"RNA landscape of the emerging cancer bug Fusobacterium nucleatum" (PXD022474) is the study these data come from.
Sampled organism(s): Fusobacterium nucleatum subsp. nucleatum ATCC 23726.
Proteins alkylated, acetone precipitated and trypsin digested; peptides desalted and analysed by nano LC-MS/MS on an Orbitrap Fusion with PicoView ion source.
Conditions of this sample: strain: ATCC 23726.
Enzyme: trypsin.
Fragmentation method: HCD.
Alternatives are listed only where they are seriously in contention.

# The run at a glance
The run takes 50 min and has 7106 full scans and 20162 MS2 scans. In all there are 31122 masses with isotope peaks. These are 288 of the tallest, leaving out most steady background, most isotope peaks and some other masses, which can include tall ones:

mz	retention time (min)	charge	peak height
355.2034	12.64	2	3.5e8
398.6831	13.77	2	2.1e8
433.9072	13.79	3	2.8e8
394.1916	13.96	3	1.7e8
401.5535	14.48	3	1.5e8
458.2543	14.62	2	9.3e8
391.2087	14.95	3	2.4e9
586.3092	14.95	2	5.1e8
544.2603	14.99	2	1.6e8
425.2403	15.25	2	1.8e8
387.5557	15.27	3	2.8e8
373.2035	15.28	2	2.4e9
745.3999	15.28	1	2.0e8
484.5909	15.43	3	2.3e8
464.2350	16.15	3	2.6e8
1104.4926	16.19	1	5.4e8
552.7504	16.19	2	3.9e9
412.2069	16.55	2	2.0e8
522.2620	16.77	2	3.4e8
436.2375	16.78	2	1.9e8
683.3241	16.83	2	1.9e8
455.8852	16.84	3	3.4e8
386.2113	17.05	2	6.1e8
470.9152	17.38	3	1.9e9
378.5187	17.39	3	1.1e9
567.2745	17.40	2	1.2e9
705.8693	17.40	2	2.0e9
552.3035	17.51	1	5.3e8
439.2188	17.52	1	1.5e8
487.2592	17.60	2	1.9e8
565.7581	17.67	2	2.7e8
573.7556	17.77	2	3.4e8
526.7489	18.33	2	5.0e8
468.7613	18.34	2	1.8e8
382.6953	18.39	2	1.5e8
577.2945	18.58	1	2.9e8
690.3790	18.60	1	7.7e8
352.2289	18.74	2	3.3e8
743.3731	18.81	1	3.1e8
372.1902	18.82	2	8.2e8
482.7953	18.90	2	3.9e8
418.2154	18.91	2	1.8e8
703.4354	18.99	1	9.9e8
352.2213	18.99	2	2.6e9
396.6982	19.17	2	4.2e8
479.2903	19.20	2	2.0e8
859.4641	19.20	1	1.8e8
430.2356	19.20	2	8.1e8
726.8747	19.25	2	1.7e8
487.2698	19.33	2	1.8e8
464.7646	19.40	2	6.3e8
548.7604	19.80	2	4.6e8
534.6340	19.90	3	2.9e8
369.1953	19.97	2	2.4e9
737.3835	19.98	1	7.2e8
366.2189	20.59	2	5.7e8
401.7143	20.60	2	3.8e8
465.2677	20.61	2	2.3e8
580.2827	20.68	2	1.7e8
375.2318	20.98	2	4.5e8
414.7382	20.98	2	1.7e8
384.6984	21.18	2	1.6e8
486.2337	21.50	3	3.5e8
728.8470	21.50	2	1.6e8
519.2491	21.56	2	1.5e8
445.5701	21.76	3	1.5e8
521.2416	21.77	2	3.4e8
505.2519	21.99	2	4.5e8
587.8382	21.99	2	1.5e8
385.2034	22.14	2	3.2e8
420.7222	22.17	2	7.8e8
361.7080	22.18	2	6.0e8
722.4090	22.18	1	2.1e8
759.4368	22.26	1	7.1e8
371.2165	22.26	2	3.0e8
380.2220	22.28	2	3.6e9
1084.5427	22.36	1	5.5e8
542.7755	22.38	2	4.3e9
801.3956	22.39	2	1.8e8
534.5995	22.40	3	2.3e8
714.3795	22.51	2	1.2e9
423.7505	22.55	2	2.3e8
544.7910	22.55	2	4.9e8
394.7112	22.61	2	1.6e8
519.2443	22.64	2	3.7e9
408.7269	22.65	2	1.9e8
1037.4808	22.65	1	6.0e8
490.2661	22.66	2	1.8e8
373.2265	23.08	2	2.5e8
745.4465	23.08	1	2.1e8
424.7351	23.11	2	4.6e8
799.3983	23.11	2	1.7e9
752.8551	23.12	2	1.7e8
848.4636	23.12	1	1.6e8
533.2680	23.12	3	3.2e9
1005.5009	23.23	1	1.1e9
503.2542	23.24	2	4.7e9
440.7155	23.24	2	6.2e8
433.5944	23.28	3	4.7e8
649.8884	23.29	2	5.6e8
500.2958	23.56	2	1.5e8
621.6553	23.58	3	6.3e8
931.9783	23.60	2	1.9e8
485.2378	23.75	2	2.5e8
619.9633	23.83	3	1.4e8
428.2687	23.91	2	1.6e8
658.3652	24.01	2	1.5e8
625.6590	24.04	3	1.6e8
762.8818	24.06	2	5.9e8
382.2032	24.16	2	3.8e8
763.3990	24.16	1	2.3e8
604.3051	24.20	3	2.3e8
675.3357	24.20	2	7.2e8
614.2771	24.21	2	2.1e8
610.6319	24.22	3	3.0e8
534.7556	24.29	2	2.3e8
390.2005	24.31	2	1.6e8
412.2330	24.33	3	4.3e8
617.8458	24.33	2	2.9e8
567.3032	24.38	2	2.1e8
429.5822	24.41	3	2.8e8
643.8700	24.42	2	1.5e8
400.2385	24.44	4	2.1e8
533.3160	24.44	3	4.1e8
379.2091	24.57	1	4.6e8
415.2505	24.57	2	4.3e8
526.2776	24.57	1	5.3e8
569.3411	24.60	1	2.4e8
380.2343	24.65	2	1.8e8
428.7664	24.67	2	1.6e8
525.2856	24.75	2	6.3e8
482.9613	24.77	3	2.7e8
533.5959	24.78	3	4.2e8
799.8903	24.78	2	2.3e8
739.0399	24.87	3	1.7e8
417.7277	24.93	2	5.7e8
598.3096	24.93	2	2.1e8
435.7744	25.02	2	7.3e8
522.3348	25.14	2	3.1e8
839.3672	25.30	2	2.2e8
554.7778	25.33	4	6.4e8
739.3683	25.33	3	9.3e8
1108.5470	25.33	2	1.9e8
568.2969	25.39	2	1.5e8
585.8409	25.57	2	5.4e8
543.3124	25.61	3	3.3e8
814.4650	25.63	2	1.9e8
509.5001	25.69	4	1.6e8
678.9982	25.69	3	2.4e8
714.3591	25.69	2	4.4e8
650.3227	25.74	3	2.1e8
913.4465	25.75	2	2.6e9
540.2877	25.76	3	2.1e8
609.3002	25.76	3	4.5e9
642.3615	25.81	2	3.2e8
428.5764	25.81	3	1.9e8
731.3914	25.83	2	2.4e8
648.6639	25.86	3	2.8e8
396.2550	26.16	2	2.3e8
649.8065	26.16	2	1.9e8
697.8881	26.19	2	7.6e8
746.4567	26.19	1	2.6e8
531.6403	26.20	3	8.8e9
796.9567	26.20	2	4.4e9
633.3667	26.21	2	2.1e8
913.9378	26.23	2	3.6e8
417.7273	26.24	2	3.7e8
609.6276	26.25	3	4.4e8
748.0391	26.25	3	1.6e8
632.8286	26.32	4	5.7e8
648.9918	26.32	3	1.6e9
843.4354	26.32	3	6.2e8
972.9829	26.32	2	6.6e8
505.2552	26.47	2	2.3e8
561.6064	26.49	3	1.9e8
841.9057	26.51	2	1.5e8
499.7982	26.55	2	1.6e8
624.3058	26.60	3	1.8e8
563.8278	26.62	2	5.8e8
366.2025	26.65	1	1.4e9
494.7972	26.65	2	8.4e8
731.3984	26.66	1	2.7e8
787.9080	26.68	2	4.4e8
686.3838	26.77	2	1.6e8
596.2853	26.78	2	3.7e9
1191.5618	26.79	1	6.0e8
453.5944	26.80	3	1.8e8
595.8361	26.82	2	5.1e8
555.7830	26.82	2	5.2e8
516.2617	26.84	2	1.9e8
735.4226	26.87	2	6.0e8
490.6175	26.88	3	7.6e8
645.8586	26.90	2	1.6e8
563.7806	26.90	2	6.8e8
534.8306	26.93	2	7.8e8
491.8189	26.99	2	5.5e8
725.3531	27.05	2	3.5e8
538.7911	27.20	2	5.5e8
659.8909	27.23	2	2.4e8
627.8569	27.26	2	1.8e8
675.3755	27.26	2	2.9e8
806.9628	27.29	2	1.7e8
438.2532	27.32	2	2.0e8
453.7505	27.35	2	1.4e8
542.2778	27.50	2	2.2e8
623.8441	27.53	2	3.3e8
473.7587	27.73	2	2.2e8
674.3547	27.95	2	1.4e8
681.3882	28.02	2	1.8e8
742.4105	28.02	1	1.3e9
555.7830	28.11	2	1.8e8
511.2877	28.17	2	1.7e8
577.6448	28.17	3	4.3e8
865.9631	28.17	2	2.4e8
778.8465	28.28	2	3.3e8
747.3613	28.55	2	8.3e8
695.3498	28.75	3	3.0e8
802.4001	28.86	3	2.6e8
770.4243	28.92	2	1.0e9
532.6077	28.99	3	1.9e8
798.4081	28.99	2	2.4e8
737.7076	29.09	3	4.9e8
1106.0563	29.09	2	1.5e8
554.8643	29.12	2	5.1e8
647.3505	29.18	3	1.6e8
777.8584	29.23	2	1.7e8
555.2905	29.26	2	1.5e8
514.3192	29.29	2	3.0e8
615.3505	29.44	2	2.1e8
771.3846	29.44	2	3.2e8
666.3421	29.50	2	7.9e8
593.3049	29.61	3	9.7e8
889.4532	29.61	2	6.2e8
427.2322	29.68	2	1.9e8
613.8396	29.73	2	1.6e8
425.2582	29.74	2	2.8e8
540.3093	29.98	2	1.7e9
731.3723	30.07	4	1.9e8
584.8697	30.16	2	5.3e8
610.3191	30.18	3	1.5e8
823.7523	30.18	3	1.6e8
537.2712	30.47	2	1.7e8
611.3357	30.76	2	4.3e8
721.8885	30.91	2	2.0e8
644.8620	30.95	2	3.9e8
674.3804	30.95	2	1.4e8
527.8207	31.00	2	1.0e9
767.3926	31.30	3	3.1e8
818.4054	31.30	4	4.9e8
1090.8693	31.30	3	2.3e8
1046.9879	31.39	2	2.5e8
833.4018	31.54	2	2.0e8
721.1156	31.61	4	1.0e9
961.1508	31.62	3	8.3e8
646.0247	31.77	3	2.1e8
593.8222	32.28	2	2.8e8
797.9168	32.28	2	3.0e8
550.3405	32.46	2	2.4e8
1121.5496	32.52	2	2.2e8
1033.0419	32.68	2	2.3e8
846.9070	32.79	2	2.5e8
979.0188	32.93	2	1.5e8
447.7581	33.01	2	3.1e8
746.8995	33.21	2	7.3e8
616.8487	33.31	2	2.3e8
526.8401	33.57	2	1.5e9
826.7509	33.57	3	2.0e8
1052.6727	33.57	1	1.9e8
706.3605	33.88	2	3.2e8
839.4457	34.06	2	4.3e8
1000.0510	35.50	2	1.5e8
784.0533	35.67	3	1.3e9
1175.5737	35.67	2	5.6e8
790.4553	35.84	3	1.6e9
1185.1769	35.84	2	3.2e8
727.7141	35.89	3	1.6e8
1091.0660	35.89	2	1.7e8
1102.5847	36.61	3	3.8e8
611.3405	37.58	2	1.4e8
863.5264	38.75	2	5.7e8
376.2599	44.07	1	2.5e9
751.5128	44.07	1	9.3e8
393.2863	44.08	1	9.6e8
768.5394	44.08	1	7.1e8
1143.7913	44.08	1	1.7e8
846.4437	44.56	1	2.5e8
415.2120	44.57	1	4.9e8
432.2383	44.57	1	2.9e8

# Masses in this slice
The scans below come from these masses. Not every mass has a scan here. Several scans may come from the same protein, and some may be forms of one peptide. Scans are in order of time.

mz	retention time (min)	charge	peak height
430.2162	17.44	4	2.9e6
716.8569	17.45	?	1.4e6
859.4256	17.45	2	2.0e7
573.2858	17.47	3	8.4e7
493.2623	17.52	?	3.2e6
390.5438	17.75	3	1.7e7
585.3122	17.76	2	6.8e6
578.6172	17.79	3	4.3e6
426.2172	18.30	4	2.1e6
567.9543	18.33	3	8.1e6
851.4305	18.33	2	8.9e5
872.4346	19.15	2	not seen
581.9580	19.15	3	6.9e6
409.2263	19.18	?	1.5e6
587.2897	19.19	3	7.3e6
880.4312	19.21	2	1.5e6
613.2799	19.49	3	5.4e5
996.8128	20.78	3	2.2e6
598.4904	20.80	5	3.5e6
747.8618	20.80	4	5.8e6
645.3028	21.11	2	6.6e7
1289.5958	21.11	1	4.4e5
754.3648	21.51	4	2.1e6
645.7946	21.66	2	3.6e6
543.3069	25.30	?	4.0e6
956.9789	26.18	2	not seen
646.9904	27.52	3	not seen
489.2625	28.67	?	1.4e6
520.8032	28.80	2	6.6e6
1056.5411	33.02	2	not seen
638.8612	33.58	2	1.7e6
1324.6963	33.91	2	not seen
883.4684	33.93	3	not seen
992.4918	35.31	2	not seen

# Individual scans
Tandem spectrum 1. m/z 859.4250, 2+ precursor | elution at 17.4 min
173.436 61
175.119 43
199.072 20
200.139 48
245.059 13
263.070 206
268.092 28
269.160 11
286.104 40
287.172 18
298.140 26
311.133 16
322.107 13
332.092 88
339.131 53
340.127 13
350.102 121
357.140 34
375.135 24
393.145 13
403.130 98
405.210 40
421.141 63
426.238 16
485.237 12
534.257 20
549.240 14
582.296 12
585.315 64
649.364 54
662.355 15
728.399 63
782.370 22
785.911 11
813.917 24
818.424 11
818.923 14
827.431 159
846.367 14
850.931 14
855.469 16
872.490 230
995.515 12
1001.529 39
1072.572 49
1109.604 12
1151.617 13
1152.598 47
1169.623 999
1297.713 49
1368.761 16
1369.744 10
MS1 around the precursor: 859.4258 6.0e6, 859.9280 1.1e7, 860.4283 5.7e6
Ranking: {"M[Oxidation]DSAKPAEPLKETER": "firm, 99%"}
Fragment matches:
m/z 175.12: y1
m/z 405.21: y3
m/z 534.26: y4
m/z 662.36: y5
m/z 872.49: y7
m/z 1001.53: y8
m/z 1072.57: y9
m/z 1169.62: y10
m/z 585.32: y10 2+
m/z 1297.71: y11
m/z 649.36: y11 2+
m/z 1368.76: y12
m/z 728.40: y13 2+
m/z 785.91: y14 2+
m/z 263.07: b2
m/z 350.10: b3
m/z 421.14: b4
m/z 549.24: b5
m/z 846.37: b8
m/z 855.47: y7-NH3
m/z 1151.62: y10-H2O
m/z 1152.60: y10-NH3
m/z 199.07: b2-CH4SO
m/z 245.06: b2-H2O
m/z 286.10: b3-CH4SO
m/z 332.09: b3-H2O
m/z 357.14: b4-CH4SO
m/z 403.13: b4-H2O
m/z 485.24: b5-CH4SO
m/z 782.37: b8-CH4SO
m/z 322.11: a3
m/z 393.15: a4
m/z 827.43: precursor-CH4SO 2+
m/z 850.93: precursor-NH3 2+
m/z 200.14: internal AK
m/z 269.16: internal SAK-H2O
m/z 287.17: internal SAK
m/z 298.14: internal PAE
m/z 426.24: internal KPAE

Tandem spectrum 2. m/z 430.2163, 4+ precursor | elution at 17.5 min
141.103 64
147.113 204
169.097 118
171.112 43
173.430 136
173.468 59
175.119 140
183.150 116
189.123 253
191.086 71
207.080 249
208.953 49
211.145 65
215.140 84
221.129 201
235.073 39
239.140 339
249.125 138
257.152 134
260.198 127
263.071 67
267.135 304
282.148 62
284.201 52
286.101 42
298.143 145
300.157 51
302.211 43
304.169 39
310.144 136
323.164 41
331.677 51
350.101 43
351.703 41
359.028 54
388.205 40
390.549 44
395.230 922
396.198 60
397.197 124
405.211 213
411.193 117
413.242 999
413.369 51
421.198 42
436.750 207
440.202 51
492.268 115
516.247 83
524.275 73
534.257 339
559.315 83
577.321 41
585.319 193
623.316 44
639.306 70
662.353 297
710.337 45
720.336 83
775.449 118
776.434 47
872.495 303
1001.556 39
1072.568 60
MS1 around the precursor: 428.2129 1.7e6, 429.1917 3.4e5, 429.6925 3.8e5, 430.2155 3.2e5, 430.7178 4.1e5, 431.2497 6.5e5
The same neutral mass as scan 1, at another charge and at about the same time. Shared peaks include scan 1's b3, y1, y3, y4, y5, y7, y9 and y10 2+.
Ranking: {"M[Oxidation]DSAKPAEPLKETER": "firm, 99%"}
Fragment matches:
m/z 175.12: y1
m/z 304.17: y2
m/z 405.21: y3
m/z 534.26: y4
m/z 662.35: y5
m/z 331.68: y5 2+
m/z 775.45: y6
m/z 872.50: y7
m/z 436.75: y7 2+
m/z 1072.57: y9
m/z 585.32: y10 2+
m/z 390.55: y10 3+
m/z 524.28: y14 3+
m/z 263.07: b2
m/z 350.10: b3
m/z 516.25: y4-H2O
m/z 323.16: y5-NH3 2+
m/z 492.27: y8-H2O 2+
m/z 235.07: a2
m/z 298.14: internal PAE

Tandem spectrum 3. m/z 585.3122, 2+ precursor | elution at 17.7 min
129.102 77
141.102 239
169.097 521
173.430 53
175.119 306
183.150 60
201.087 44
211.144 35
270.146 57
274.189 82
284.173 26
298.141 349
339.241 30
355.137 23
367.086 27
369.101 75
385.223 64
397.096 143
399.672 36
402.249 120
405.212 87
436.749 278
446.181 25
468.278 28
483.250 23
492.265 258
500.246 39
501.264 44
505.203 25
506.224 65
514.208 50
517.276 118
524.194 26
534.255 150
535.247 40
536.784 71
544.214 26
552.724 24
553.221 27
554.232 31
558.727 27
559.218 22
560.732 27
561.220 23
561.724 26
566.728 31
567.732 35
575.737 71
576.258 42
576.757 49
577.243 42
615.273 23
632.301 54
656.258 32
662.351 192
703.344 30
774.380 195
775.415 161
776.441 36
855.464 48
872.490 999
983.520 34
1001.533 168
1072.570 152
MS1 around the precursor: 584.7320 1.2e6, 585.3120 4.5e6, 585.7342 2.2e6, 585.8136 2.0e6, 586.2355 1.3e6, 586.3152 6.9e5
Against scan 1, this peptide measures about 548.23 Da lighter. Recurring here: that scan's y1, y3, y4, y5, y7, y8 and y9. Moved by the same mass: scan 1's b8 to 298.14 (b3 here).
Ranking: {"PAEPLKETER": "firm, 99%"}
Fragment matches:
m/z 175.12: y1
m/z 405.21: y3
m/z 534.26: y4
m/z 662.35: y5
m/z 872.49: y7
m/z 436.75: y7 2+
m/z 1001.53: y8
m/z 501.26: y8 2+
m/z 1072.57: y9
m/z 536.78: y9 2+
m/z 169.10: b2
m/z 298.14: b3
m/z 855.46: y7-NH3
m/z 983.52: y8-H2O
m/z 492.27: y8-H2O 2+
m/z 141.10: a2
m/z 270.15: a3
m/z 183.15: internal PL-CO
m/z 201.09: internal AE
m/z 211.14: internal PL
m/z 339.24: internal PLK

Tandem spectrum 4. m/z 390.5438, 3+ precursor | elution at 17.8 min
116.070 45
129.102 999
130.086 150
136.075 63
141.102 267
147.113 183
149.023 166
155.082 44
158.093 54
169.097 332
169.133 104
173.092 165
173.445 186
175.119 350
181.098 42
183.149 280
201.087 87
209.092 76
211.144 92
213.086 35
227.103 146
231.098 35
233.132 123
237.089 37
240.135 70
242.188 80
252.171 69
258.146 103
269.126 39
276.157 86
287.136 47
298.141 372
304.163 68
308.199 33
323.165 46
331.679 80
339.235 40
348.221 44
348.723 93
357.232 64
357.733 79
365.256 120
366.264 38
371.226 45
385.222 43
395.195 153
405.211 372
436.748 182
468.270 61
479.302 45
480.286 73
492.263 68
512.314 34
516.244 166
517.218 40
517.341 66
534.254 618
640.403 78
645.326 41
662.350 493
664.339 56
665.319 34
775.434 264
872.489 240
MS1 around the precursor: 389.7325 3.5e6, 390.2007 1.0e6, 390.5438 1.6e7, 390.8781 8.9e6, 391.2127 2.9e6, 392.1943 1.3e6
Same neutral mass as scan 3, in a different charge state and at about the same time. Recurring here: that scan's b2, b3, y1, y3, y4, y5, y7 and y7 2+.
Ranking: {"PAEPLKETER": "firm, 99%"}
Fragment matches:
m/z 175.12: y1
m/z 304.16: y2
m/z 405.21: y3
m/z 534.25: y4
m/z 662.35: y5
m/z 331.68: y5 2+
m/z 775.43: y6
m/z 872.49: y7
m/z 436.75: y7 2+
m/z 169.10: b2
m/z 298.14: b3
m/z 395.20: b4
m/z 158.09: y1-NH3
m/z 287.14: y2-NH3
m/z 516.24: y4-H2O
m/z 645.33: y5-NH3
m/z 323.17: y5-NH3 2+
m/z 492.26: y8-H2O 2+
m/z 141.10: a2
m/z 173.09: internal AE-CO
m/z 183.15: internal PL-CO
m/z 201.09: internal AE
m/z 209.09: internal EP-H2O
m/z 211.14: internal PL
m/z 213.09: internal ET-H2O
m/z 227.10: internal EP
m/z 231.10: internal ET
m/z 240.14: internal KE-H2O
m/z 242.19: internal LK
m/z 258.15: internal KE

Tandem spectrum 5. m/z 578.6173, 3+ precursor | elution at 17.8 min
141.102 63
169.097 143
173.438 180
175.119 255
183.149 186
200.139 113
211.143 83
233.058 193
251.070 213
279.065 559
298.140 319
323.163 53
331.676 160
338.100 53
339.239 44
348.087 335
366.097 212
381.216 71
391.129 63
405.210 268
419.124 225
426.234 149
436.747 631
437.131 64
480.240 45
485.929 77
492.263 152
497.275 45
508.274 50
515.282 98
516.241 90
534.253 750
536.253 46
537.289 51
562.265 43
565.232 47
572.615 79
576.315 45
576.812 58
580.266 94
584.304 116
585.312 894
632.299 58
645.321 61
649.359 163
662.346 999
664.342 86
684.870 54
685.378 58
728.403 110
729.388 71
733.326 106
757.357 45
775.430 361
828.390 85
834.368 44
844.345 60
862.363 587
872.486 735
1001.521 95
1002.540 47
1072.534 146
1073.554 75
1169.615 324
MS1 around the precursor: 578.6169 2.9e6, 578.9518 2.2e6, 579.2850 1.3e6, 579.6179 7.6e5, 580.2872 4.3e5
Compared with scan 2, this peptide measures about 15.99 Da heavier. Shared peaks include scan 2's y1, y3, y4, y5, y5 2+, y7, y7 2+ and y10 2+. Shifted by that mass: scan 2's b2 to 279.07, b3 to 366.10.
Ranking: {"M[Dioxidation]DSAKPAEPLKETER": "good, 90%"}
Fragment matches:
m/z 175.12: y1
m/z 405.21: y3
m/z 534.25: y4
m/z 662.35: y5
m/z 331.68: y5 2+
m/z 775.43: y6
m/z 872.49: y7
m/z 436.75: y7 2+
m/z 1001.52: y8
m/z 1169.62: y10
m/z 585.31: y10 2+
m/z 649.36: y11 2+
m/z 684.87: y12 2+
m/z 728.40: y13 2+
m/z 485.93: y13 3+
m/z 279.07: b2
m/z 366.10: b3
m/z 437.13: b4
m/z 565.23: b5
m/z 733.33: b7
m/z 862.36: b8
m/z 516.24: y4-H2O
m/z 645.32: y5-NH3
m/z 323.16: y5-NH3 2+
m/z 492.26: y8-H2O 2+
m/z 576.32: y10-H2O 2+
m/z 348.09: b3-H2O
m/z 419.12: b4-H2O
m/z 844.35: b8-H2O
m/z 251.07: a2
m/z 338.10: a3
m/z 834.37: a8
m/z 572.62: precursor-H2O 3+
m/z 141.10: internal PA-CO
m/z 169.10: internal PA
m/z 183.15: internal PL-CO
m/z 200.14: internal AK
m/z 211.14: internal PL
m/z 298.14: internal PAE
m/z 339.24: internal PLK
m/z 426.23: internal KPAE
m/z 508.27: internal PAEPL
m/z 576.81: y10-H2O 2+ isotope
m/z 685.38: y12 2+ isotope

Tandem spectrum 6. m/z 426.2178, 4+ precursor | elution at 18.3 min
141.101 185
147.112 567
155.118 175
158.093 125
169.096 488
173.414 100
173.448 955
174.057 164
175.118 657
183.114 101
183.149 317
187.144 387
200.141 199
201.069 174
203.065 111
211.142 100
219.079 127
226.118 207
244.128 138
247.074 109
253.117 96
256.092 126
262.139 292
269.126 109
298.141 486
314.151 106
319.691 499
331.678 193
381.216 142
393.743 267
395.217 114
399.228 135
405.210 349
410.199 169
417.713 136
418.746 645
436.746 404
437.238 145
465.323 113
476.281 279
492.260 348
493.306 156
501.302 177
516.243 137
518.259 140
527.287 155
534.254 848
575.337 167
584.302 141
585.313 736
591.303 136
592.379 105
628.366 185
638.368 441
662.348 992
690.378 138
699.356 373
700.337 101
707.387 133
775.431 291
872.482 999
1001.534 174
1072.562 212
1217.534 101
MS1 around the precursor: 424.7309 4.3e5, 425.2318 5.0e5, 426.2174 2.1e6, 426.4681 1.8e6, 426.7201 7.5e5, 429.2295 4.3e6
Against scan 1, this peptide measures about 15.99 Da lighter. Shared peaks include scan 1's y1, y3, y4, y5, y7, y8, y9 and y10 2+. Moved by the same mass: scan 1's b2 to 247.07.
Ranking: {"MDSAKPAEPLKETER": "firm, 99%"}
Fragment matches:
m/z 175.12: y1
m/z 405.21: y3
m/z 534.25: y4
m/z 662.35: y5
m/z 331.68: y5 2+
m/z 775.43: y6
m/z 872.48: y7
m/z 436.75: y7 2+
m/z 1001.53: y8
m/z 1072.56: y9
m/z 585.31: y10 2+
m/z 247.07: b2
m/z 158.09: y1-NH3
m/z 516.24: y4-H2O
m/z 492.26: y8-H2O 2+
m/z 219.08: a2
m/z 298.14: internal PAE

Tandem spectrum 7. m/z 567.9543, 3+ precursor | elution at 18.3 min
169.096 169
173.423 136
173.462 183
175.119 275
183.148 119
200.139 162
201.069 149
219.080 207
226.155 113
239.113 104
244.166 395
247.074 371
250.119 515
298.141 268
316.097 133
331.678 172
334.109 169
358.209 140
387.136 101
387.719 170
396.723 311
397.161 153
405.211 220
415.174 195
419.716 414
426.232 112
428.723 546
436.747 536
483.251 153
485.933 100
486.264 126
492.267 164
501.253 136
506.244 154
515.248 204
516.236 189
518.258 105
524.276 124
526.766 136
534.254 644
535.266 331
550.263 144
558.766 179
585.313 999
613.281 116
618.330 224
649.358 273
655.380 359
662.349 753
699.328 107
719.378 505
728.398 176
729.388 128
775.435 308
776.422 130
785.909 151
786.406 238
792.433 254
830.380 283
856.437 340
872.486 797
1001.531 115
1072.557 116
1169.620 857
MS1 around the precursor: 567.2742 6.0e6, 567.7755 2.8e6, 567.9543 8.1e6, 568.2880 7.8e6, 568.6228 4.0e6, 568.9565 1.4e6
The same neutral mass as scan 6, at another charge and at about the same time. The peaks in common include scan 6's y4, y5, y5 2+, y6, y7, y7 2+, y8 and y10 2+.
Ranking: {"MDSAKPAEPLKETER": "firm, 99%"}
Fragment matches:
m/z 175.12: y1
m/z 405.21: y3
m/z 534.25: y4
m/z 662.35: y5
m/z 331.68: y5 2+
m/z 775.44: y6
m/z 872.49: y7
m/z 436.75: y7 2+
m/z 1001.53: y8
m/z 1169.62: y10
m/z 585.31: y10 2+
m/z 649.36: y11 2+
m/z 728.40: y13 2+
m/z 485.93: y13 3+
m/z 785.91: y14 2+
m/z 524.28: y14 3+
m/z 247.07: b2
m/z 334.11: b3
m/z 830.38: b8
m/z 492.27: y8-H2O 2+
m/z 316.10: b3-H2O
m/z 387.14: b4-H2O
m/z 219.08: a2
m/z 169.10: internal PA
m/z 200.14: internal AK
m/z 226.16: internal KP
m/z 298.14: internal PAE
m/z 486.26: y13 3+ isotope
m/z 786.41: y14 2+ isotope
Probable co-eluting peptide: NYHTLM[Oxidation]NPK, charge 2, m/z 567.27; its peaks: y2 244.17, y3 358.21, b3 415.17, y5 618.33, y6 719.38, y7 856.44

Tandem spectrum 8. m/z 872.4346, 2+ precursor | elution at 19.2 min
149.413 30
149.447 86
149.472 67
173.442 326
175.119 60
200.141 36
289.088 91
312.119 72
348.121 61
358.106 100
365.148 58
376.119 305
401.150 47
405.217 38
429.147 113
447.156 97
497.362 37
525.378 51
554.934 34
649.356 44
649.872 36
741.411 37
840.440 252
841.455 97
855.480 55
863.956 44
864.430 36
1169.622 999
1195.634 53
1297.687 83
Ranking: {"[Acetyl]-MDSAKPAEPLKETER": "tentative, 40%"}
Fragment matches:
m/z 175.12: y1
m/z 405.22: y3
m/z 1169.62: y10
m/z 1297.69: y11
m/z 649.36: y11 2+
m/z 289.09: b2
m/z 376.12: b3
m/z 447.16: b4
m/z 358.11: b3-H2O
m/z 429.15: b4-H2O
m/z 348.12: a3
m/z 200.14: internal AK

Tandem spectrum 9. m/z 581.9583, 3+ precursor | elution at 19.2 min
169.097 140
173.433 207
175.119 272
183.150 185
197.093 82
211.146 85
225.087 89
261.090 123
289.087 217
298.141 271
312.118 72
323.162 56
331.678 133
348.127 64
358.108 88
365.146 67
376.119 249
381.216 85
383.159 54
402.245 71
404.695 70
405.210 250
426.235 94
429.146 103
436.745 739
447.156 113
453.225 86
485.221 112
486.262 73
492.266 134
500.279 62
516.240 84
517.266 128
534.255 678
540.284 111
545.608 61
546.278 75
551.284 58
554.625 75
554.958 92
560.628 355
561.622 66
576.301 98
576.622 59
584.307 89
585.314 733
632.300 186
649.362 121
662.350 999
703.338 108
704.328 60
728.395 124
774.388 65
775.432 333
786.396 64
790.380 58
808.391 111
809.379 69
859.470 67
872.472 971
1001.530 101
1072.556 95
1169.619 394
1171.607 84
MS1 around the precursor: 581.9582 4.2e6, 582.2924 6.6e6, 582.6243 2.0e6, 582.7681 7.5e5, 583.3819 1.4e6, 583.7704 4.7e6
Relative to scan 6, the neutral mass is about 42.01 Da heavier. The peaks in common include that scan's y4, y5, y5 2+, y6, y7 2+, y8, y9 and y10 2+. Moved by the same mass: that scan's b2 to 289.09.
Ranking: {"[Acetyl]-MDSAKPAEPLKETER": "good, 85%"}
Fragment matches:
m/z 175.12: y1
m/z 405.21: y3
m/z 534.26: y4
m/z 662.35: y5
m/z 331.68: y5 2+
m/z 775.43: y6
m/z 436.75: y7 2+
m/z 1001.53: y8
m/z 1072.56: y9
m/z 1169.62: y10
m/z 585.31: y10 2+
m/z 649.36: y11 2+
m/z 728.40: y13 2+
m/z 289.09: b2
m/z 376.12: b3
m/z 447.16: b4
m/z 485.22: b9 2+
m/z 516.24: y4-H2O
m/z 323.16: y5-NH3 2+
m/z 492.27: y8-H2O 2+
m/z 576.30: y10-H2O 2+
m/z 358.11: b3-H2O
m/z 429.15: b4-H2O
m/z 261.09: a2
m/z 348.13: a3
m/z 169.10: internal PA
m/z 183.15: internal PL-CO
m/z 211.15: internal PL
m/z 298.14: internal PAE
m/z 426.24: internal KPAE

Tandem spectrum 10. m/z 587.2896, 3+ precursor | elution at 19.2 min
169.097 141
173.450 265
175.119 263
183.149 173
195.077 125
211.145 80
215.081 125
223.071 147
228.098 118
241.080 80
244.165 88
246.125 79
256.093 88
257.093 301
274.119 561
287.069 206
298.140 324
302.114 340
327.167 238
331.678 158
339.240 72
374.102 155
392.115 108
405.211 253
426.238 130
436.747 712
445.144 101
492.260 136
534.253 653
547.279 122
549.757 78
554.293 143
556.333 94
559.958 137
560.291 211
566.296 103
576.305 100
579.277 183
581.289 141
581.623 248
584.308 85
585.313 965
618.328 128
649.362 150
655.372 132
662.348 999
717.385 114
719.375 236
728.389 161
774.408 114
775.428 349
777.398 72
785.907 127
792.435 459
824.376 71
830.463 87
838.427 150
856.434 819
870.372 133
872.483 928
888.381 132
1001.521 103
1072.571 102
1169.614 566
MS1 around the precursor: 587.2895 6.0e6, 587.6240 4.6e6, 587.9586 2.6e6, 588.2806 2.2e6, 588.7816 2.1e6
Compared with scan 9, this peptide measures about 15.99 Da heavier. Recurring here: that scan's y6, y7 2+, y8, y9, y10, y10 2+, y11 2+ and y13 2+. Moved by the same mass: scan 9's b3 to 392.12.
Ranking: {"[Acetyl]-M[Oxidation]DSAKPAEPLKETER": "good, 90%"}
Fragment matches:
m/z 175.12: y1
m/z 405.21: y3
m/z 534.25: y4
m/z 662.35: y5
m/z 331.68: y5 2+
m/z 775.43: y6
m/z 872.48: y7
m/z 436.75: y7 2+
m/z 1001.52: y8
m/z 1072.57: y9
m/z 1169.61: y10
m/z 585.31: y10 2+
m/z 649.36: y11 2+
m/z 728.39: y13 2+
m/z 785.91: y14 2+
m/z 392.12: b3
m/z 888.38: b8
m/z 549.76: b10 2+
m/z 492.26: y8-H2O 2+
m/z 576.31: y10-H2O 2+
m/z 777.40: y14-NH3 2+
m/z 241.08: b2-CH4SO
m/z 287.07: b2-H2O
m/z 374.10: b3-H2O
m/z 445.14: b4-H2O
m/z 824.38: b8-CH4SO
m/z 870.37: b8-H2O
m/z 581.29: precursor-H2O 3+
m/z 581.62: precursor-NH3 3+
m/z 169.10: internal PA
m/z 183.15: internal PL-CO
m/z 211.15: internal PL
m/z 298.14: internal PAE
m/z 339.24: internal PLK
m/z 426.24: internal KPAE

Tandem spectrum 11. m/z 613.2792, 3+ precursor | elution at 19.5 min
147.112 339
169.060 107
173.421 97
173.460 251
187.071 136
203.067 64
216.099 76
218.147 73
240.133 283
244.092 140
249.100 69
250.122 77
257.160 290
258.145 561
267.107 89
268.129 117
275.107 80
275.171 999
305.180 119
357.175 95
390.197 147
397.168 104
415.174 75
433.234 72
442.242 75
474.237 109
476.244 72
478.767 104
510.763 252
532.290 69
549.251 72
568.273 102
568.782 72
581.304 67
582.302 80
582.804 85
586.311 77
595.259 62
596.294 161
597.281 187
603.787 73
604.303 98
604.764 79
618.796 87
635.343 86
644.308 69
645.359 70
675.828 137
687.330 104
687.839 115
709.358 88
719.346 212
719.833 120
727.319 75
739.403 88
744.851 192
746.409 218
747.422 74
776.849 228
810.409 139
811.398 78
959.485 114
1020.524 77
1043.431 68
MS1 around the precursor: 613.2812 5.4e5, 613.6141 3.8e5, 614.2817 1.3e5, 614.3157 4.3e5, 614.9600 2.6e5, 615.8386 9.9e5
Ranking: {"EGVDSNTDSPIRM[Oxidation]DSAK": "good, 95%"}
Fragment matches:
m/z 147.11: y1
m/z 218.15: y2
m/z 305.18: y3
m/z 1020.52: y9
m/z 510.76: y9 2+
m/z 568.27: y10 2+
m/z 618.80: y11 2+
m/z 675.83: y12 2+
m/z 719.35: y13 2+
m/z 776.85: y14 2+
m/z 187.07: b2
m/z 744.85: y14-CH4SO 2+
m/z 169.06: b2-H2O
m/z 268.13: b3-H2O
m/z 258.15: a3

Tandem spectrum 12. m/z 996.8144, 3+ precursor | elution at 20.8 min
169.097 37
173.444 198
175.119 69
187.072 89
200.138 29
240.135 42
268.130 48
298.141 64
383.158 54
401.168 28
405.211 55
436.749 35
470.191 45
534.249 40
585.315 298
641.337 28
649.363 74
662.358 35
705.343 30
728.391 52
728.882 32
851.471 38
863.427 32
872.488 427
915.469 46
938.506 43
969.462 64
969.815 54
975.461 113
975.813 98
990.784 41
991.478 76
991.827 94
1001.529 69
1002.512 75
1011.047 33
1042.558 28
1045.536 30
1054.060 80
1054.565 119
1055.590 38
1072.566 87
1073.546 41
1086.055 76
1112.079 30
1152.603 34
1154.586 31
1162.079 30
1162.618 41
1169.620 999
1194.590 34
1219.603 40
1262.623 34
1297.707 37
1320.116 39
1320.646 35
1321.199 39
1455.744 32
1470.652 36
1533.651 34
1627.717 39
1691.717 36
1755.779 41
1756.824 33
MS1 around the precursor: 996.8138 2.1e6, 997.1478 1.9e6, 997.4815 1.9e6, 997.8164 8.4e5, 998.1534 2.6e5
Relative to scan 11, the neutral mass is about 1150.61 Da heavier. Recurring here: that scan's b2. Moved by the same mass, divided by the ion's charge: scan 11's y1 to 1297.71 (y11 here), y9 2+ to 1086.06 (y19 2+ here).
Ranking: {"EGVDSNTDSPIRM[Oxidation]DSAKPAEPLKETER": "firm, 99%"}
Fragment matches:
m/z 175.12: y1
m/z 405.21: y3
m/z 534.25: y4
m/z 662.36: y5
m/z 872.49: y7
m/z 436.75: y7 2+
m/z 1001.53: y8
m/z 1072.57: y9
m/z 1169.62: y10
m/z 585.32: y10 2+
m/z 1297.71: y11
m/z 649.36: y11 2+
m/z 728.39: y13 2+
m/z 1042.56: y18 2+
m/z 1086.06: y19 2+
m/z 187.07: b2
m/z 401.17: b4
m/z 1533.65: b14
m/z 1691.72: b16
m/z 1054.57: y9-H2O
m/z 1152.60: y10-NH3
m/z 1054.06: y19-CH4SO 2+
m/z 268.13: b3-H2O
m/z 383.16: b4-H2O
m/z 470.19: b5-H2O
m/z 1627.72: b16-CH4SO
m/z 1219.60: b23-NH3 2+
m/z 169.10: internal PA
m/z 200.14: internal AK
m/z 298.14: internal PAE

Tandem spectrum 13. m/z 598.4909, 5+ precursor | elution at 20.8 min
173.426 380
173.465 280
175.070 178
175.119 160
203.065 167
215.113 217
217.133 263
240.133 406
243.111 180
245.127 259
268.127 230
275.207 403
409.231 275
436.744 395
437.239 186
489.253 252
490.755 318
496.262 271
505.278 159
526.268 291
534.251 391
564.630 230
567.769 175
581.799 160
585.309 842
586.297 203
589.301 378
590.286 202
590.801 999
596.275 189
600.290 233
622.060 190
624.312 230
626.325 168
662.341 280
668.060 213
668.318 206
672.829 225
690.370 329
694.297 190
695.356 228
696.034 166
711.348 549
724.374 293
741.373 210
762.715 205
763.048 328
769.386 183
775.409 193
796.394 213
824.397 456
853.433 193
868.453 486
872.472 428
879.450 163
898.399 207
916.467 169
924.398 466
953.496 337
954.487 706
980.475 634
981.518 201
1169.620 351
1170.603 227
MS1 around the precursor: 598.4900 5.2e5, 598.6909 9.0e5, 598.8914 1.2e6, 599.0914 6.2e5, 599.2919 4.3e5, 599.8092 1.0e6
Same neutral mass as scan 12, at another charge and at about the same time. Recurring here: scan 12's y1, y4, y7, y7 2+, y10 and y10 2+.
Ranking: {"EGVDSNTDSPIRM[Oxidation]DSAKPAEPLKETER": "good, 90%"}
Fragment matches:
m/z 175.12: y1
m/z 534.25: y4
m/z 662.34: y5
m/z 872.47: y7
m/z 436.74: y7 2+
m/z 1169.62: y10
m/z 585.31: y10 2+
m/z 695.36: y18 3+
m/z 724.37: y19 3+
m/z 762.72: y20 3+
m/z 796.39: y21 3+
m/z 268.13: b3-H2O
m/z 763.05: y20 3+ isotope

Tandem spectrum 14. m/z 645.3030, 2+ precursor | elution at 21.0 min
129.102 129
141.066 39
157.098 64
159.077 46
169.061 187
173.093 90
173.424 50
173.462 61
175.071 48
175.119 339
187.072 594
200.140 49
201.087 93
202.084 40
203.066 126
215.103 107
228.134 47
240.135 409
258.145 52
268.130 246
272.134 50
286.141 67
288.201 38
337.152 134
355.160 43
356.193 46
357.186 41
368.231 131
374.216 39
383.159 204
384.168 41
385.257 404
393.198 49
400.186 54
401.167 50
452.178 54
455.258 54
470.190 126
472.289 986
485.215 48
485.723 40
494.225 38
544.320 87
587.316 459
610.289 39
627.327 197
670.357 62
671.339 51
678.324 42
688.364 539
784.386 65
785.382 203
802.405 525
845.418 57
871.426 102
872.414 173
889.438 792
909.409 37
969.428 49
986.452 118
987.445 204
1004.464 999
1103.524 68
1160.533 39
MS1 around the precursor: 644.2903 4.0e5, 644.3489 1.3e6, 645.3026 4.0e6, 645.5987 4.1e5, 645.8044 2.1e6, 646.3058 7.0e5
Against scan 12, this peptide measures about 1698.83 Da lighter. The peaks in common include that scan's b2, b4 and y1.
Ranking: {"EGVDSNTDSPIR": "firm, 99%"}
Fragment matches:
m/z 175.12: y1
m/z 288.20: y2
m/z 385.26: y3
m/z 472.29: y4
m/z 587.32: y5
m/z 688.36: y6
m/z 802.41: y7
m/z 889.44: y8
m/z 1004.46: y9
m/z 1103.52: y10
m/z 187.07: b2
m/z 286.14: b3
m/z 401.17: b4
m/z 368.23: y3-NH3
m/z 455.26: y4-NH3
m/z 670.36: y6-H2O
m/z 671.34: y6-NH3
m/z 784.39: y7-H2O
m/z 785.38: y7-NH3
m/z 393.20: y7-NH3 2+
m/z 871.43: y8-H2O
m/z 872.41: y8-NH3
m/z 986.45: y9-H2O
m/z 987.45: y9-NH3
m/z 494.23: y9-NH3 2+
m/z 169.06: b2-H2O
m/z 268.13: b3-H2O
m/z 383.16: b4-H2O
m/z 470.19: b5-H2O
m/z 159.08: a2
m/z 258.15: a3
m/z 129.10: internal GV-CO
m/z 157.10: internal GV
m/z 175.07: internal DS-CO
m/z 202.08: internal SN
m/z 203.07: internal DS
m/z 215.10: internal VD

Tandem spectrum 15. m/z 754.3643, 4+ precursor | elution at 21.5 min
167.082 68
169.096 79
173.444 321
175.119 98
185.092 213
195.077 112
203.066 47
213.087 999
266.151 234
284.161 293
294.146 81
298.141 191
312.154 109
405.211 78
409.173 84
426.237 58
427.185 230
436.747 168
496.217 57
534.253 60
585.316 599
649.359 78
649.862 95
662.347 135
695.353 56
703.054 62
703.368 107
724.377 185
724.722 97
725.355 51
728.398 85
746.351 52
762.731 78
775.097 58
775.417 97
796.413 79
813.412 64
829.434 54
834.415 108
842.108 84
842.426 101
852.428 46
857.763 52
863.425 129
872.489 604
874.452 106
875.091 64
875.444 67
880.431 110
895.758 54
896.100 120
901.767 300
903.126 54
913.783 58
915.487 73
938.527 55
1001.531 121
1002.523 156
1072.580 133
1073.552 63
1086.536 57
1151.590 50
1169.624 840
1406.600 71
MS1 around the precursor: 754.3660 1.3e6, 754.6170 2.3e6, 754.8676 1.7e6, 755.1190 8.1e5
Against scan 12, the neutral mass is about 26.01 Da heavier. The peaks in common include scan 12's y7, y7 2+, y8, y9, y10, y10 2+, y11 2+ and y13 2+. Shifted by that mass: that scan's b4 to 427.19.
Ranking: {"[Delta:H(2)C(2)]-EGVDSNTDSPIRM[Oxidation]DSAKPAEPLKETER": "good, 85%"}
Fragment matches:
m/z 175.12: y1
m/z 405.21: y3
m/z 534.25: y4
m/z 662.35: y5
m/z 775.42: y6
m/z 872.49: y7
m/z 436.75: y7 2+
m/z 1001.53: y8
m/z 1072.58: y9
m/z 1169.62: y10
m/z 585.32: y10 2+
m/z 649.36: y11 2+
m/z 728.40: y13 2+
m/z 695.35: y18 3+
m/z 724.38: y19 3+
m/z 762.73: y20 3+
m/z 796.41: y21 3+
m/z 834.42: y22 3+
m/z 863.43: y23 3+
m/z 901.77: y24 3+
m/z 213.09: b2
m/z 312.15: b3
m/z 427.19: b4
m/z 1151.59: y10-H2O
m/z 195.08: b2-H2O
m/z 294.15: b3-H2O
m/z 409.17: b4-H2O
m/z 185.09: a2
m/z 284.16: a3
m/z 169.10: internal PA
m/z 203.07: internal DS
m/z 298.14: internal PAE
m/z 426.24: internal KPAE
m/z 649.86: y11 2+ isotope

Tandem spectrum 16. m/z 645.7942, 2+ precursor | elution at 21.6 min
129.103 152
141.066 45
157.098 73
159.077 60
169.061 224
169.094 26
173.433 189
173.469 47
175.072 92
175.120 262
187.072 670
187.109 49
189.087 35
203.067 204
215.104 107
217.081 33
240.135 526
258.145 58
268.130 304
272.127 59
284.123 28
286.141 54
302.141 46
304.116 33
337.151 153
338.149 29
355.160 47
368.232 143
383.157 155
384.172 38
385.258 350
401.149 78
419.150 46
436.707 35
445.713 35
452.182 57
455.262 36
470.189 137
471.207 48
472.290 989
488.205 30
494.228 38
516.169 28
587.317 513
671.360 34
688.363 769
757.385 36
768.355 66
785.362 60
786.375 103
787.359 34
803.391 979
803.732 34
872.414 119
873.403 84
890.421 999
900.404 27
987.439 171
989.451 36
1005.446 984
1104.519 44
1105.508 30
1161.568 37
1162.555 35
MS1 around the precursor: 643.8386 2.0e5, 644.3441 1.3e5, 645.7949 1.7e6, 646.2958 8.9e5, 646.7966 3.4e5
Relative to scan 14, this peptide measures about 0.98 Da heavier. Recurring here: scan 14's b2, b3, y1, y3, y4, y5 and y6. Shifted by that mass: scan 14's y7 to 803.39, y8 to 890.42, y9 to 1005.45, y10 to 1104.52.
Ranking: {"EGVDSN[Deamidated]TDSPIR": "firm, 99%"}
Fragment matches:
m/z 175.12: y1
m/z 385.26: y3
m/z 472.29: y4
m/z 587.32: y5
m/z 688.36: y6
m/z 803.39: y7
m/z 890.42: y8
m/z 445.71: y8 2+
m/z 1005.45: y9
m/z 1104.52: y10
m/z 187.07: b2
m/z 286.14: b3
m/z 488.21: b5
m/z 368.23: y3-NH3
m/z 455.26: y4-NH3
m/z 872.41: y8-H2O
m/z 873.40: y8-NH3
m/z 436.71: y8-H2O 2+
m/z 987.44: y9-H2O
m/z 494.23: y9-H2O 2+
m/z 169.06: b2-H2O
m/z 268.13: b3-H2O
m/z 383.16: b4-H2O
m/z 470.19: b5-H2O
m/z 159.08: a2
m/z 258.15: a3
m/z 129.10: internal GV-CO
m/z 157.10: internal GV
m/z 175.07: internal DS-CO
m/z 187.11: internal VD-CO
m/z 189.09: internal N[Deamidated]T-CO
m/z 203.07: internal DS
m/z 215.10: internal VD
m/z 217.08: internal N[Deamidated]T
m/z 272.13: internal GVD
m/z 304.12: internal SN[Deamidated]T

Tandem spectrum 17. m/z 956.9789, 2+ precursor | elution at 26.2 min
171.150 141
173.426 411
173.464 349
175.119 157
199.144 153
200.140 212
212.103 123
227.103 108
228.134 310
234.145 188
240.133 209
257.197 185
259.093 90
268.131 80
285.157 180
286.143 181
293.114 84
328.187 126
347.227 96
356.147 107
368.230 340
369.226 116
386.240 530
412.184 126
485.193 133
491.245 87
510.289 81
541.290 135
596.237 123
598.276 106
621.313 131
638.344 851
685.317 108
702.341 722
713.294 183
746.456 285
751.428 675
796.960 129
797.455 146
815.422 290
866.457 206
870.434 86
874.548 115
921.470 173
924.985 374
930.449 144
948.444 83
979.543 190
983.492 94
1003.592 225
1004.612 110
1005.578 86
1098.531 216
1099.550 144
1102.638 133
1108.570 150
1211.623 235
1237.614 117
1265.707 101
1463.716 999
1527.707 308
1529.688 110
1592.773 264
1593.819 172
Ranking: {"KKEPEEEIDIPPWM[Oxidation]R": "firm, 99%"}
Fragment matches:
m/z 175.12: y1
m/z 702.34: y5
m/z 815.42: y6
m/z 930.45: y7
m/z 1527.71: y12
m/z 257.20: b2
m/z 386.24: b3
m/z 983.49: b8
m/z 1098.53: b9
m/z 1211.62: b10
m/z 541.29: y4-CH4SO
m/z 638.34: y5-CH4SO
m/z 685.32: y5-NH3
m/z 751.43: y6-CH4SO
m/z 866.46: y7-CH4SO
m/z 1237.61: y10-CH4SO
m/z 1463.72: y12-CH4SO
m/z 368.23: b3-H2O
m/z 356.15: internal EPE
m/z 598.28: internal PEEEI
m/z 713.29: internal PEEEID

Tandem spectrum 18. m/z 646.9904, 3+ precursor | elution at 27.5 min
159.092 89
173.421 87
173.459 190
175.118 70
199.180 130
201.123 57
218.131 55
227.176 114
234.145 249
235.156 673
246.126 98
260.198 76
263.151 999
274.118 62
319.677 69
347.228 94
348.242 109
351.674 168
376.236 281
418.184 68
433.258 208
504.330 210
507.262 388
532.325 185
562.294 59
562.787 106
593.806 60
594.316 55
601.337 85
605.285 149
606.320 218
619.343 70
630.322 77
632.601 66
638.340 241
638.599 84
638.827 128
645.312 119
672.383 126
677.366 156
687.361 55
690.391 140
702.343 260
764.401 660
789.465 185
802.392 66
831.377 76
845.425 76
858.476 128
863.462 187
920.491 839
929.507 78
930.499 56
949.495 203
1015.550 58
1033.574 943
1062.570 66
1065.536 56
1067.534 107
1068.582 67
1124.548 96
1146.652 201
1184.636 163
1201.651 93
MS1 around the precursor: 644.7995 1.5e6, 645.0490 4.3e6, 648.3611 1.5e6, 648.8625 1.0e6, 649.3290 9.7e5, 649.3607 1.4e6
Ranking: no reliable match

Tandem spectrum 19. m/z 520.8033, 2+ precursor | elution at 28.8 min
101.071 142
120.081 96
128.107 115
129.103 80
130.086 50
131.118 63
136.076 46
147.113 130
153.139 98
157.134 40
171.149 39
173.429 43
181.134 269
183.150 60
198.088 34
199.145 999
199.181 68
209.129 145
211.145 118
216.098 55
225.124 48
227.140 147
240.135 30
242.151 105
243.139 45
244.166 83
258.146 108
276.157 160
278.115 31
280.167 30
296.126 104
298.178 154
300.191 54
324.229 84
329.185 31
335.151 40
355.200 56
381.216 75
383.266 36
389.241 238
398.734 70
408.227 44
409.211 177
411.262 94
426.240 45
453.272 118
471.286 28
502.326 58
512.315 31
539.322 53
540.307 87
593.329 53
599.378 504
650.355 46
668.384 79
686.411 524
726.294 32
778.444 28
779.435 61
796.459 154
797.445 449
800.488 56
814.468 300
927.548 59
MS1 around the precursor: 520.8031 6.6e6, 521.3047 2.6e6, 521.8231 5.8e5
Ranking: {"[Acetyl]-ALQSPLLEK": "good, 85%"}
Fragment matches:
m/z 147.11: y1
m/z 276.16: y2
m/z 389.24: y3
m/z 502.33: y4
m/z 599.38: y5
m/z 300.19: y5 2+
m/z 686.41: y6
m/z 814.47: y7
m/z 927.55: y8
m/z 227.14: b2
m/z 355.20: b3
m/z 129.10: y1-H2O
m/z 130.09: y1-NH3
m/z 258.15: y2-H2O
m/z 796.46: y7-H2O
m/z 797.45: y7-NH3
m/z 398.73: y7-H2O 2+
m/z 209.13: b2-H2O
m/z 199.15: a2
m/z 183.15: internal PL-CO
m/z 198.09: internal QS-H2O
m/z 211.15: internal PL
m/z 216.10: internal QS
m/z 242.15: internal LQ
m/z 280.17: internal SPL-H2O
m/z 298.18: internal SPL
m/z 324.23: internal PLL
m/z 329.19: internal LQS
m/z 411.26: internal SPLL
m/z 426.24: internal LQSP
m/z 453.27: internal PLLE
m/z 101.07: Imm-Q

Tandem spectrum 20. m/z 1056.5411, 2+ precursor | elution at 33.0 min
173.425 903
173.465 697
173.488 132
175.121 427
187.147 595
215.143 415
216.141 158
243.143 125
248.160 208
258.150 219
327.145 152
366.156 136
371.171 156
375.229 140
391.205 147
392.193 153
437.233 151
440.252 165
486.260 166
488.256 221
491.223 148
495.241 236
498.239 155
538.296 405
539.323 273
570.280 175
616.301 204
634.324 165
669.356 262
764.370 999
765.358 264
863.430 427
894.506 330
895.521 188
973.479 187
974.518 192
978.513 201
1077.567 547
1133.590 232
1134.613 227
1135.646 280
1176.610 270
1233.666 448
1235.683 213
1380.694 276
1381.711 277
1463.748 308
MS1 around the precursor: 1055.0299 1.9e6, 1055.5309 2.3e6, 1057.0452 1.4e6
Ranking: {"KIEDVM[Oxidation]FGVTIVPEFTDR": "good, 90%"}
Fragment matches:
m/z 175.12: y1
m/z 391.21: y3
m/z 764.37: y6
m/z 863.43: y7
m/z 1077.57: y9
m/z 1176.61: y10
m/z 1233.67: y11
m/z 1380.69: y12
m/z 486.26: b4
m/z 258.15: internal GVT

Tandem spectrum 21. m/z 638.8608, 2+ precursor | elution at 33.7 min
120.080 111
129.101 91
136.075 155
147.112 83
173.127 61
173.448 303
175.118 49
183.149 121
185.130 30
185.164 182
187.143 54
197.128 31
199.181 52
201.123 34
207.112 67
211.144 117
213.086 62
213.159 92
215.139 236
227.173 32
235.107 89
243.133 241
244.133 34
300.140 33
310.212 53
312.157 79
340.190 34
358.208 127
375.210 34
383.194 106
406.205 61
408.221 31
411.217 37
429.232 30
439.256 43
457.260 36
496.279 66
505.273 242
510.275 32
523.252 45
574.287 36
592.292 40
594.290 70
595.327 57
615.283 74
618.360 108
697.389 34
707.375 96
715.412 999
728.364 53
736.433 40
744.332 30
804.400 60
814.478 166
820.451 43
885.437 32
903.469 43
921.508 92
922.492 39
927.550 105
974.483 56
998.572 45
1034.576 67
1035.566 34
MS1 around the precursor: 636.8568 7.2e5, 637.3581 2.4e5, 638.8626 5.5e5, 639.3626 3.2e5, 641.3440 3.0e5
Ranking: {"IEITIIAN[Deamidated]NFK": "good, 90%", "IEITIIANN[Deamidated]FK": "speculative, 5%"}
The fragments leave the site open.
Fragment matches for the leading candidate:
m/z 147.11: y1
m/z 408.22: y3
m/z 523.25: y4
m/z 594.29: y5
m/z 707.38: y6
m/z 820.45: y7
m/z 921.51: y8
m/z 1034.58: y9
m/z 243.13: b2
m/z 457.26: b4
m/z 129.10: y1-H2O
m/z 439.26: b4-H2O
m/z 215.14: a2
m/z 120.08: Imm-F

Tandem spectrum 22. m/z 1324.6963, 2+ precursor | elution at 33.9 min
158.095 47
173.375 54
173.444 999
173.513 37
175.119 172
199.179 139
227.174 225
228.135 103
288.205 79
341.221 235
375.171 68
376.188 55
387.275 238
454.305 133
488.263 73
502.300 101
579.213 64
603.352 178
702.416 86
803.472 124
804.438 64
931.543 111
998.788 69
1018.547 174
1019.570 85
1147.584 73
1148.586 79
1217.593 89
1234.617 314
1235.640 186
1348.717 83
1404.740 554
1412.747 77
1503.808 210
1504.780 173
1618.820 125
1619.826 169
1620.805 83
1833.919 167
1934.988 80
Ranking: {"ILINLM[Oxidation]TSQDVGLSESQTVTDVIR": "firm, 98%"}
Fragment matches:
m/z 175.12: y1
m/z 288.21: y2
m/z 387.28: y3
m/z 502.30: y4
m/z 603.35: y5
m/z 702.42: y6
m/z 803.47: y7
m/z 1018.55: y9
m/z 1147.58: y10
m/z 1234.62: y11
m/z 1404.74: y13
m/z 1503.81: y14
m/z 1618.82: y15
m/z 1833.92: y17
m/z 1934.99: y18
m/z 227.17: b2
m/z 454.31: b4
m/z 158.10: y1-NH3
m/z 1217.59: y11-NH3
m/z 199.18: a2
m/z 228.14: internal IN
m/z 341.22: internal LIN
m/z 375.17: internal NLM[Oxidation]
m/z 1148.59: y10 isotope
m/z 1619.83: y15 isotope

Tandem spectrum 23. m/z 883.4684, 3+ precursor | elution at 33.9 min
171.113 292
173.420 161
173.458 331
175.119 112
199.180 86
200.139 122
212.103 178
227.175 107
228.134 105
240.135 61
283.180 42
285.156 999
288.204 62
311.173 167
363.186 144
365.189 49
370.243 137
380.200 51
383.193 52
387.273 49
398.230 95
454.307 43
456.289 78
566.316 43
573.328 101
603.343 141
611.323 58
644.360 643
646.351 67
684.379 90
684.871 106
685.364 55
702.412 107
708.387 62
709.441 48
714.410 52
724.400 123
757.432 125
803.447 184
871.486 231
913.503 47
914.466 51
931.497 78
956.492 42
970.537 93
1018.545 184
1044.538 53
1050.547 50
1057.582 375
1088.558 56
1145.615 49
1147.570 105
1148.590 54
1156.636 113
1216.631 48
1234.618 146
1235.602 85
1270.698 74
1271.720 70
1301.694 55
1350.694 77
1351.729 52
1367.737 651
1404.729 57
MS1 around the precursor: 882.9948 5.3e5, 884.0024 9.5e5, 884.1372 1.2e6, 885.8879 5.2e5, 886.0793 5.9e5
Same neutral mass as scan 22, at another charge and at about the same time. The peaks in common include scan 22's y1, y2, y3, y5, y6, y9, y11 and y13.
Ranking: {"ILINLM[Oxidation]TSQDVGLSESQTVTDVIR": "firm, 99%"}
Fragment matches:
m/z 175.12: y1
m/z 288.20: y2
m/z 387.27: y3
m/z 603.34: y5
m/z 702.41: y6
m/z 803.45: y7
m/z 1018.55: y9
m/z 1234.62: y11
m/z 1404.73: y13
m/z 227.18: b2
m/z 454.31: b4
m/z 714.41: b6
m/z 1301.69: b12
m/z 370.24: y3-NH3
m/z 913.50: y8-H2O
m/z 1216.63: y11-H2O
m/z 199.18: a2

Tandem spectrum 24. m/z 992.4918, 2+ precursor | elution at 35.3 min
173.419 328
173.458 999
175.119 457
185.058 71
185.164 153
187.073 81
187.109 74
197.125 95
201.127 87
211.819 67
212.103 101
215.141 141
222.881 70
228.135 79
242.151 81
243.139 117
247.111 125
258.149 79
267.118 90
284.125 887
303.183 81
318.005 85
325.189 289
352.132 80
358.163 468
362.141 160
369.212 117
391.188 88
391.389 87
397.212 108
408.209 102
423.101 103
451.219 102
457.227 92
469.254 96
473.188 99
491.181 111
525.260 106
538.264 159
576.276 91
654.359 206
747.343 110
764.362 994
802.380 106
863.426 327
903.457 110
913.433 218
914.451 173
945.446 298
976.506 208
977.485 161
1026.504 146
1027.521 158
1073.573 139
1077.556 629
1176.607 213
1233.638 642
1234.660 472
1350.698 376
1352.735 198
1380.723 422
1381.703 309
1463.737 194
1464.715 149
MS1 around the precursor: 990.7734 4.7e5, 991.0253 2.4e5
Relative to scan 20, the neutral mass is about 128.10 Da lighter. The peaks in common include scan 20's y1, y6, y7, y9, y10 and y12. Shifted by that mass: that scan's b4 to 358.16 (b3 here).
Ranking: {"IEDVM[Oxidation]FGVTIVPEFTDR": "firm, 99%"}
Fragment matches:
m/z 175.12: y1
m/z 391.19: y3
m/z 538.26: y4
m/z 764.36: y6
m/z 863.43: y7
m/z 976.51: y8
m/z 1077.56: y9
m/z 1176.61: y10
m/z 1233.64: y11
m/z 1380.72: y12
m/z 243.14: b2
m/z 358.16: b3
m/z 457.23: b4
m/z 747.34: y6-NH3
m/z 215.14: a2
m/z 352.13: internal M[Oxidation]FG
m/z 362.14: internal DVM[Oxidation]
m/z 491.18: internal EDVM[Oxidation]

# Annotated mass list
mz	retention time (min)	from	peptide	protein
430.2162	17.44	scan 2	M[Oxidation]DSAKPAEPLKETER	ftsZ
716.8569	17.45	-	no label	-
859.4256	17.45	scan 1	M[Oxidation]DSAKPAEPLKETER	ftsZ
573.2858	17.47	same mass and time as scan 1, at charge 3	M[Oxidation]DSAKPAEPLKETER	ftsZ
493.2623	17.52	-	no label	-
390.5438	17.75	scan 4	PAEPLKETER	ftsZ
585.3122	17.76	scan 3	PAEPLKETER	ftsZ
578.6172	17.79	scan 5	M[Dioxidation]DSAKPAEPLKETER	ftsZ
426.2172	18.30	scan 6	MDSAKPAEPLKETER	ftsZ
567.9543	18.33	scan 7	MDSAKPAEPLKETER	ftsZ
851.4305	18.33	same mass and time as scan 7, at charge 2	MDSAKPAEPLKETER	ftsZ
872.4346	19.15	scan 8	[Acetyl]-MDSAKPAEPLKETER (only a guess)	ftsZ, if the peptide is right
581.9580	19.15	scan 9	[Acetyl]-MDSAKPAEPLKETER	ftsZ
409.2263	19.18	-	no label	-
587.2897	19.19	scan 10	[Acetyl]-M[Oxidation]DSAKPAEPLKETER	ftsZ
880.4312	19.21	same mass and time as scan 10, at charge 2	[Acetyl]-M[Oxidation]DSAKPAEPLKETER	ftsZ
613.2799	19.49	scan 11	EGVDSNTDSPIRM[Oxidation]DSAK	ftsZ
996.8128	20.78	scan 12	EGVDSNTDSPIRM[Oxidation]DSAKPAEPLKETER	ftsZ
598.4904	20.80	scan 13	EGVDSNTDSPIRM[Oxidation]DSAKPAEPLKETER	ftsZ
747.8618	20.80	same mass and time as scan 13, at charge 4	EGVDSNTDSPIRM[Oxidation]DSAKPAEPLKETER	ftsZ
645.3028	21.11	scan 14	EGVDSNTDSPIR	ftsZ
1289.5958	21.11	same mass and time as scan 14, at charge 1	EGVDSNTDSPIR	ftsZ
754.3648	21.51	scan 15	[Delta:H(2)C(2)]-EGVDSNTDSPIRM[Oxidation]DSAKPAEPLKETER	ftsZ
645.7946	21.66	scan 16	EGVDSN[Deamidated]TDSPIR	ftsZ
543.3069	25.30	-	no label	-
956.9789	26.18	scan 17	KKEPEEEIDIPPWM[Oxidation]R	ftsZ
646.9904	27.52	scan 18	no label	-
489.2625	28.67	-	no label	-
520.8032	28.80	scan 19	[Acetyl]-ALQSPLLEK	ftsZ
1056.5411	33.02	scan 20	KIEDVM[Oxidation]FGVTIVPEFTDR	ftsZ
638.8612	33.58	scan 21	IEITIIAN[Deamidated]NFK (site uncertain)	ftsZ
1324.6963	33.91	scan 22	ILINLM[Oxidation]TSQDVGLSESQTVTDVIR	ftsZ
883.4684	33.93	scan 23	ILINLM[Oxidation]TSQDVGLSESQTVTDVIR	ftsZ
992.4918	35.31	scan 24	IEDVM[Oxidation]FGVTIVPEFTDR	ftsZ

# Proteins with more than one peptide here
- Scans 1, 2, 3, 4, 5, 6, 7, 9, 10, 11, 12, 13, 14, 15, 16, 17, 19, 20, 21, 22, 23 and 24: 11 peptides of Cell division protein FtsZ (ftsZ, D5RBA6). These scans cover residues 241-249, 257-280 and 286-356 of its 360 residues. Scan 8 may belong here too.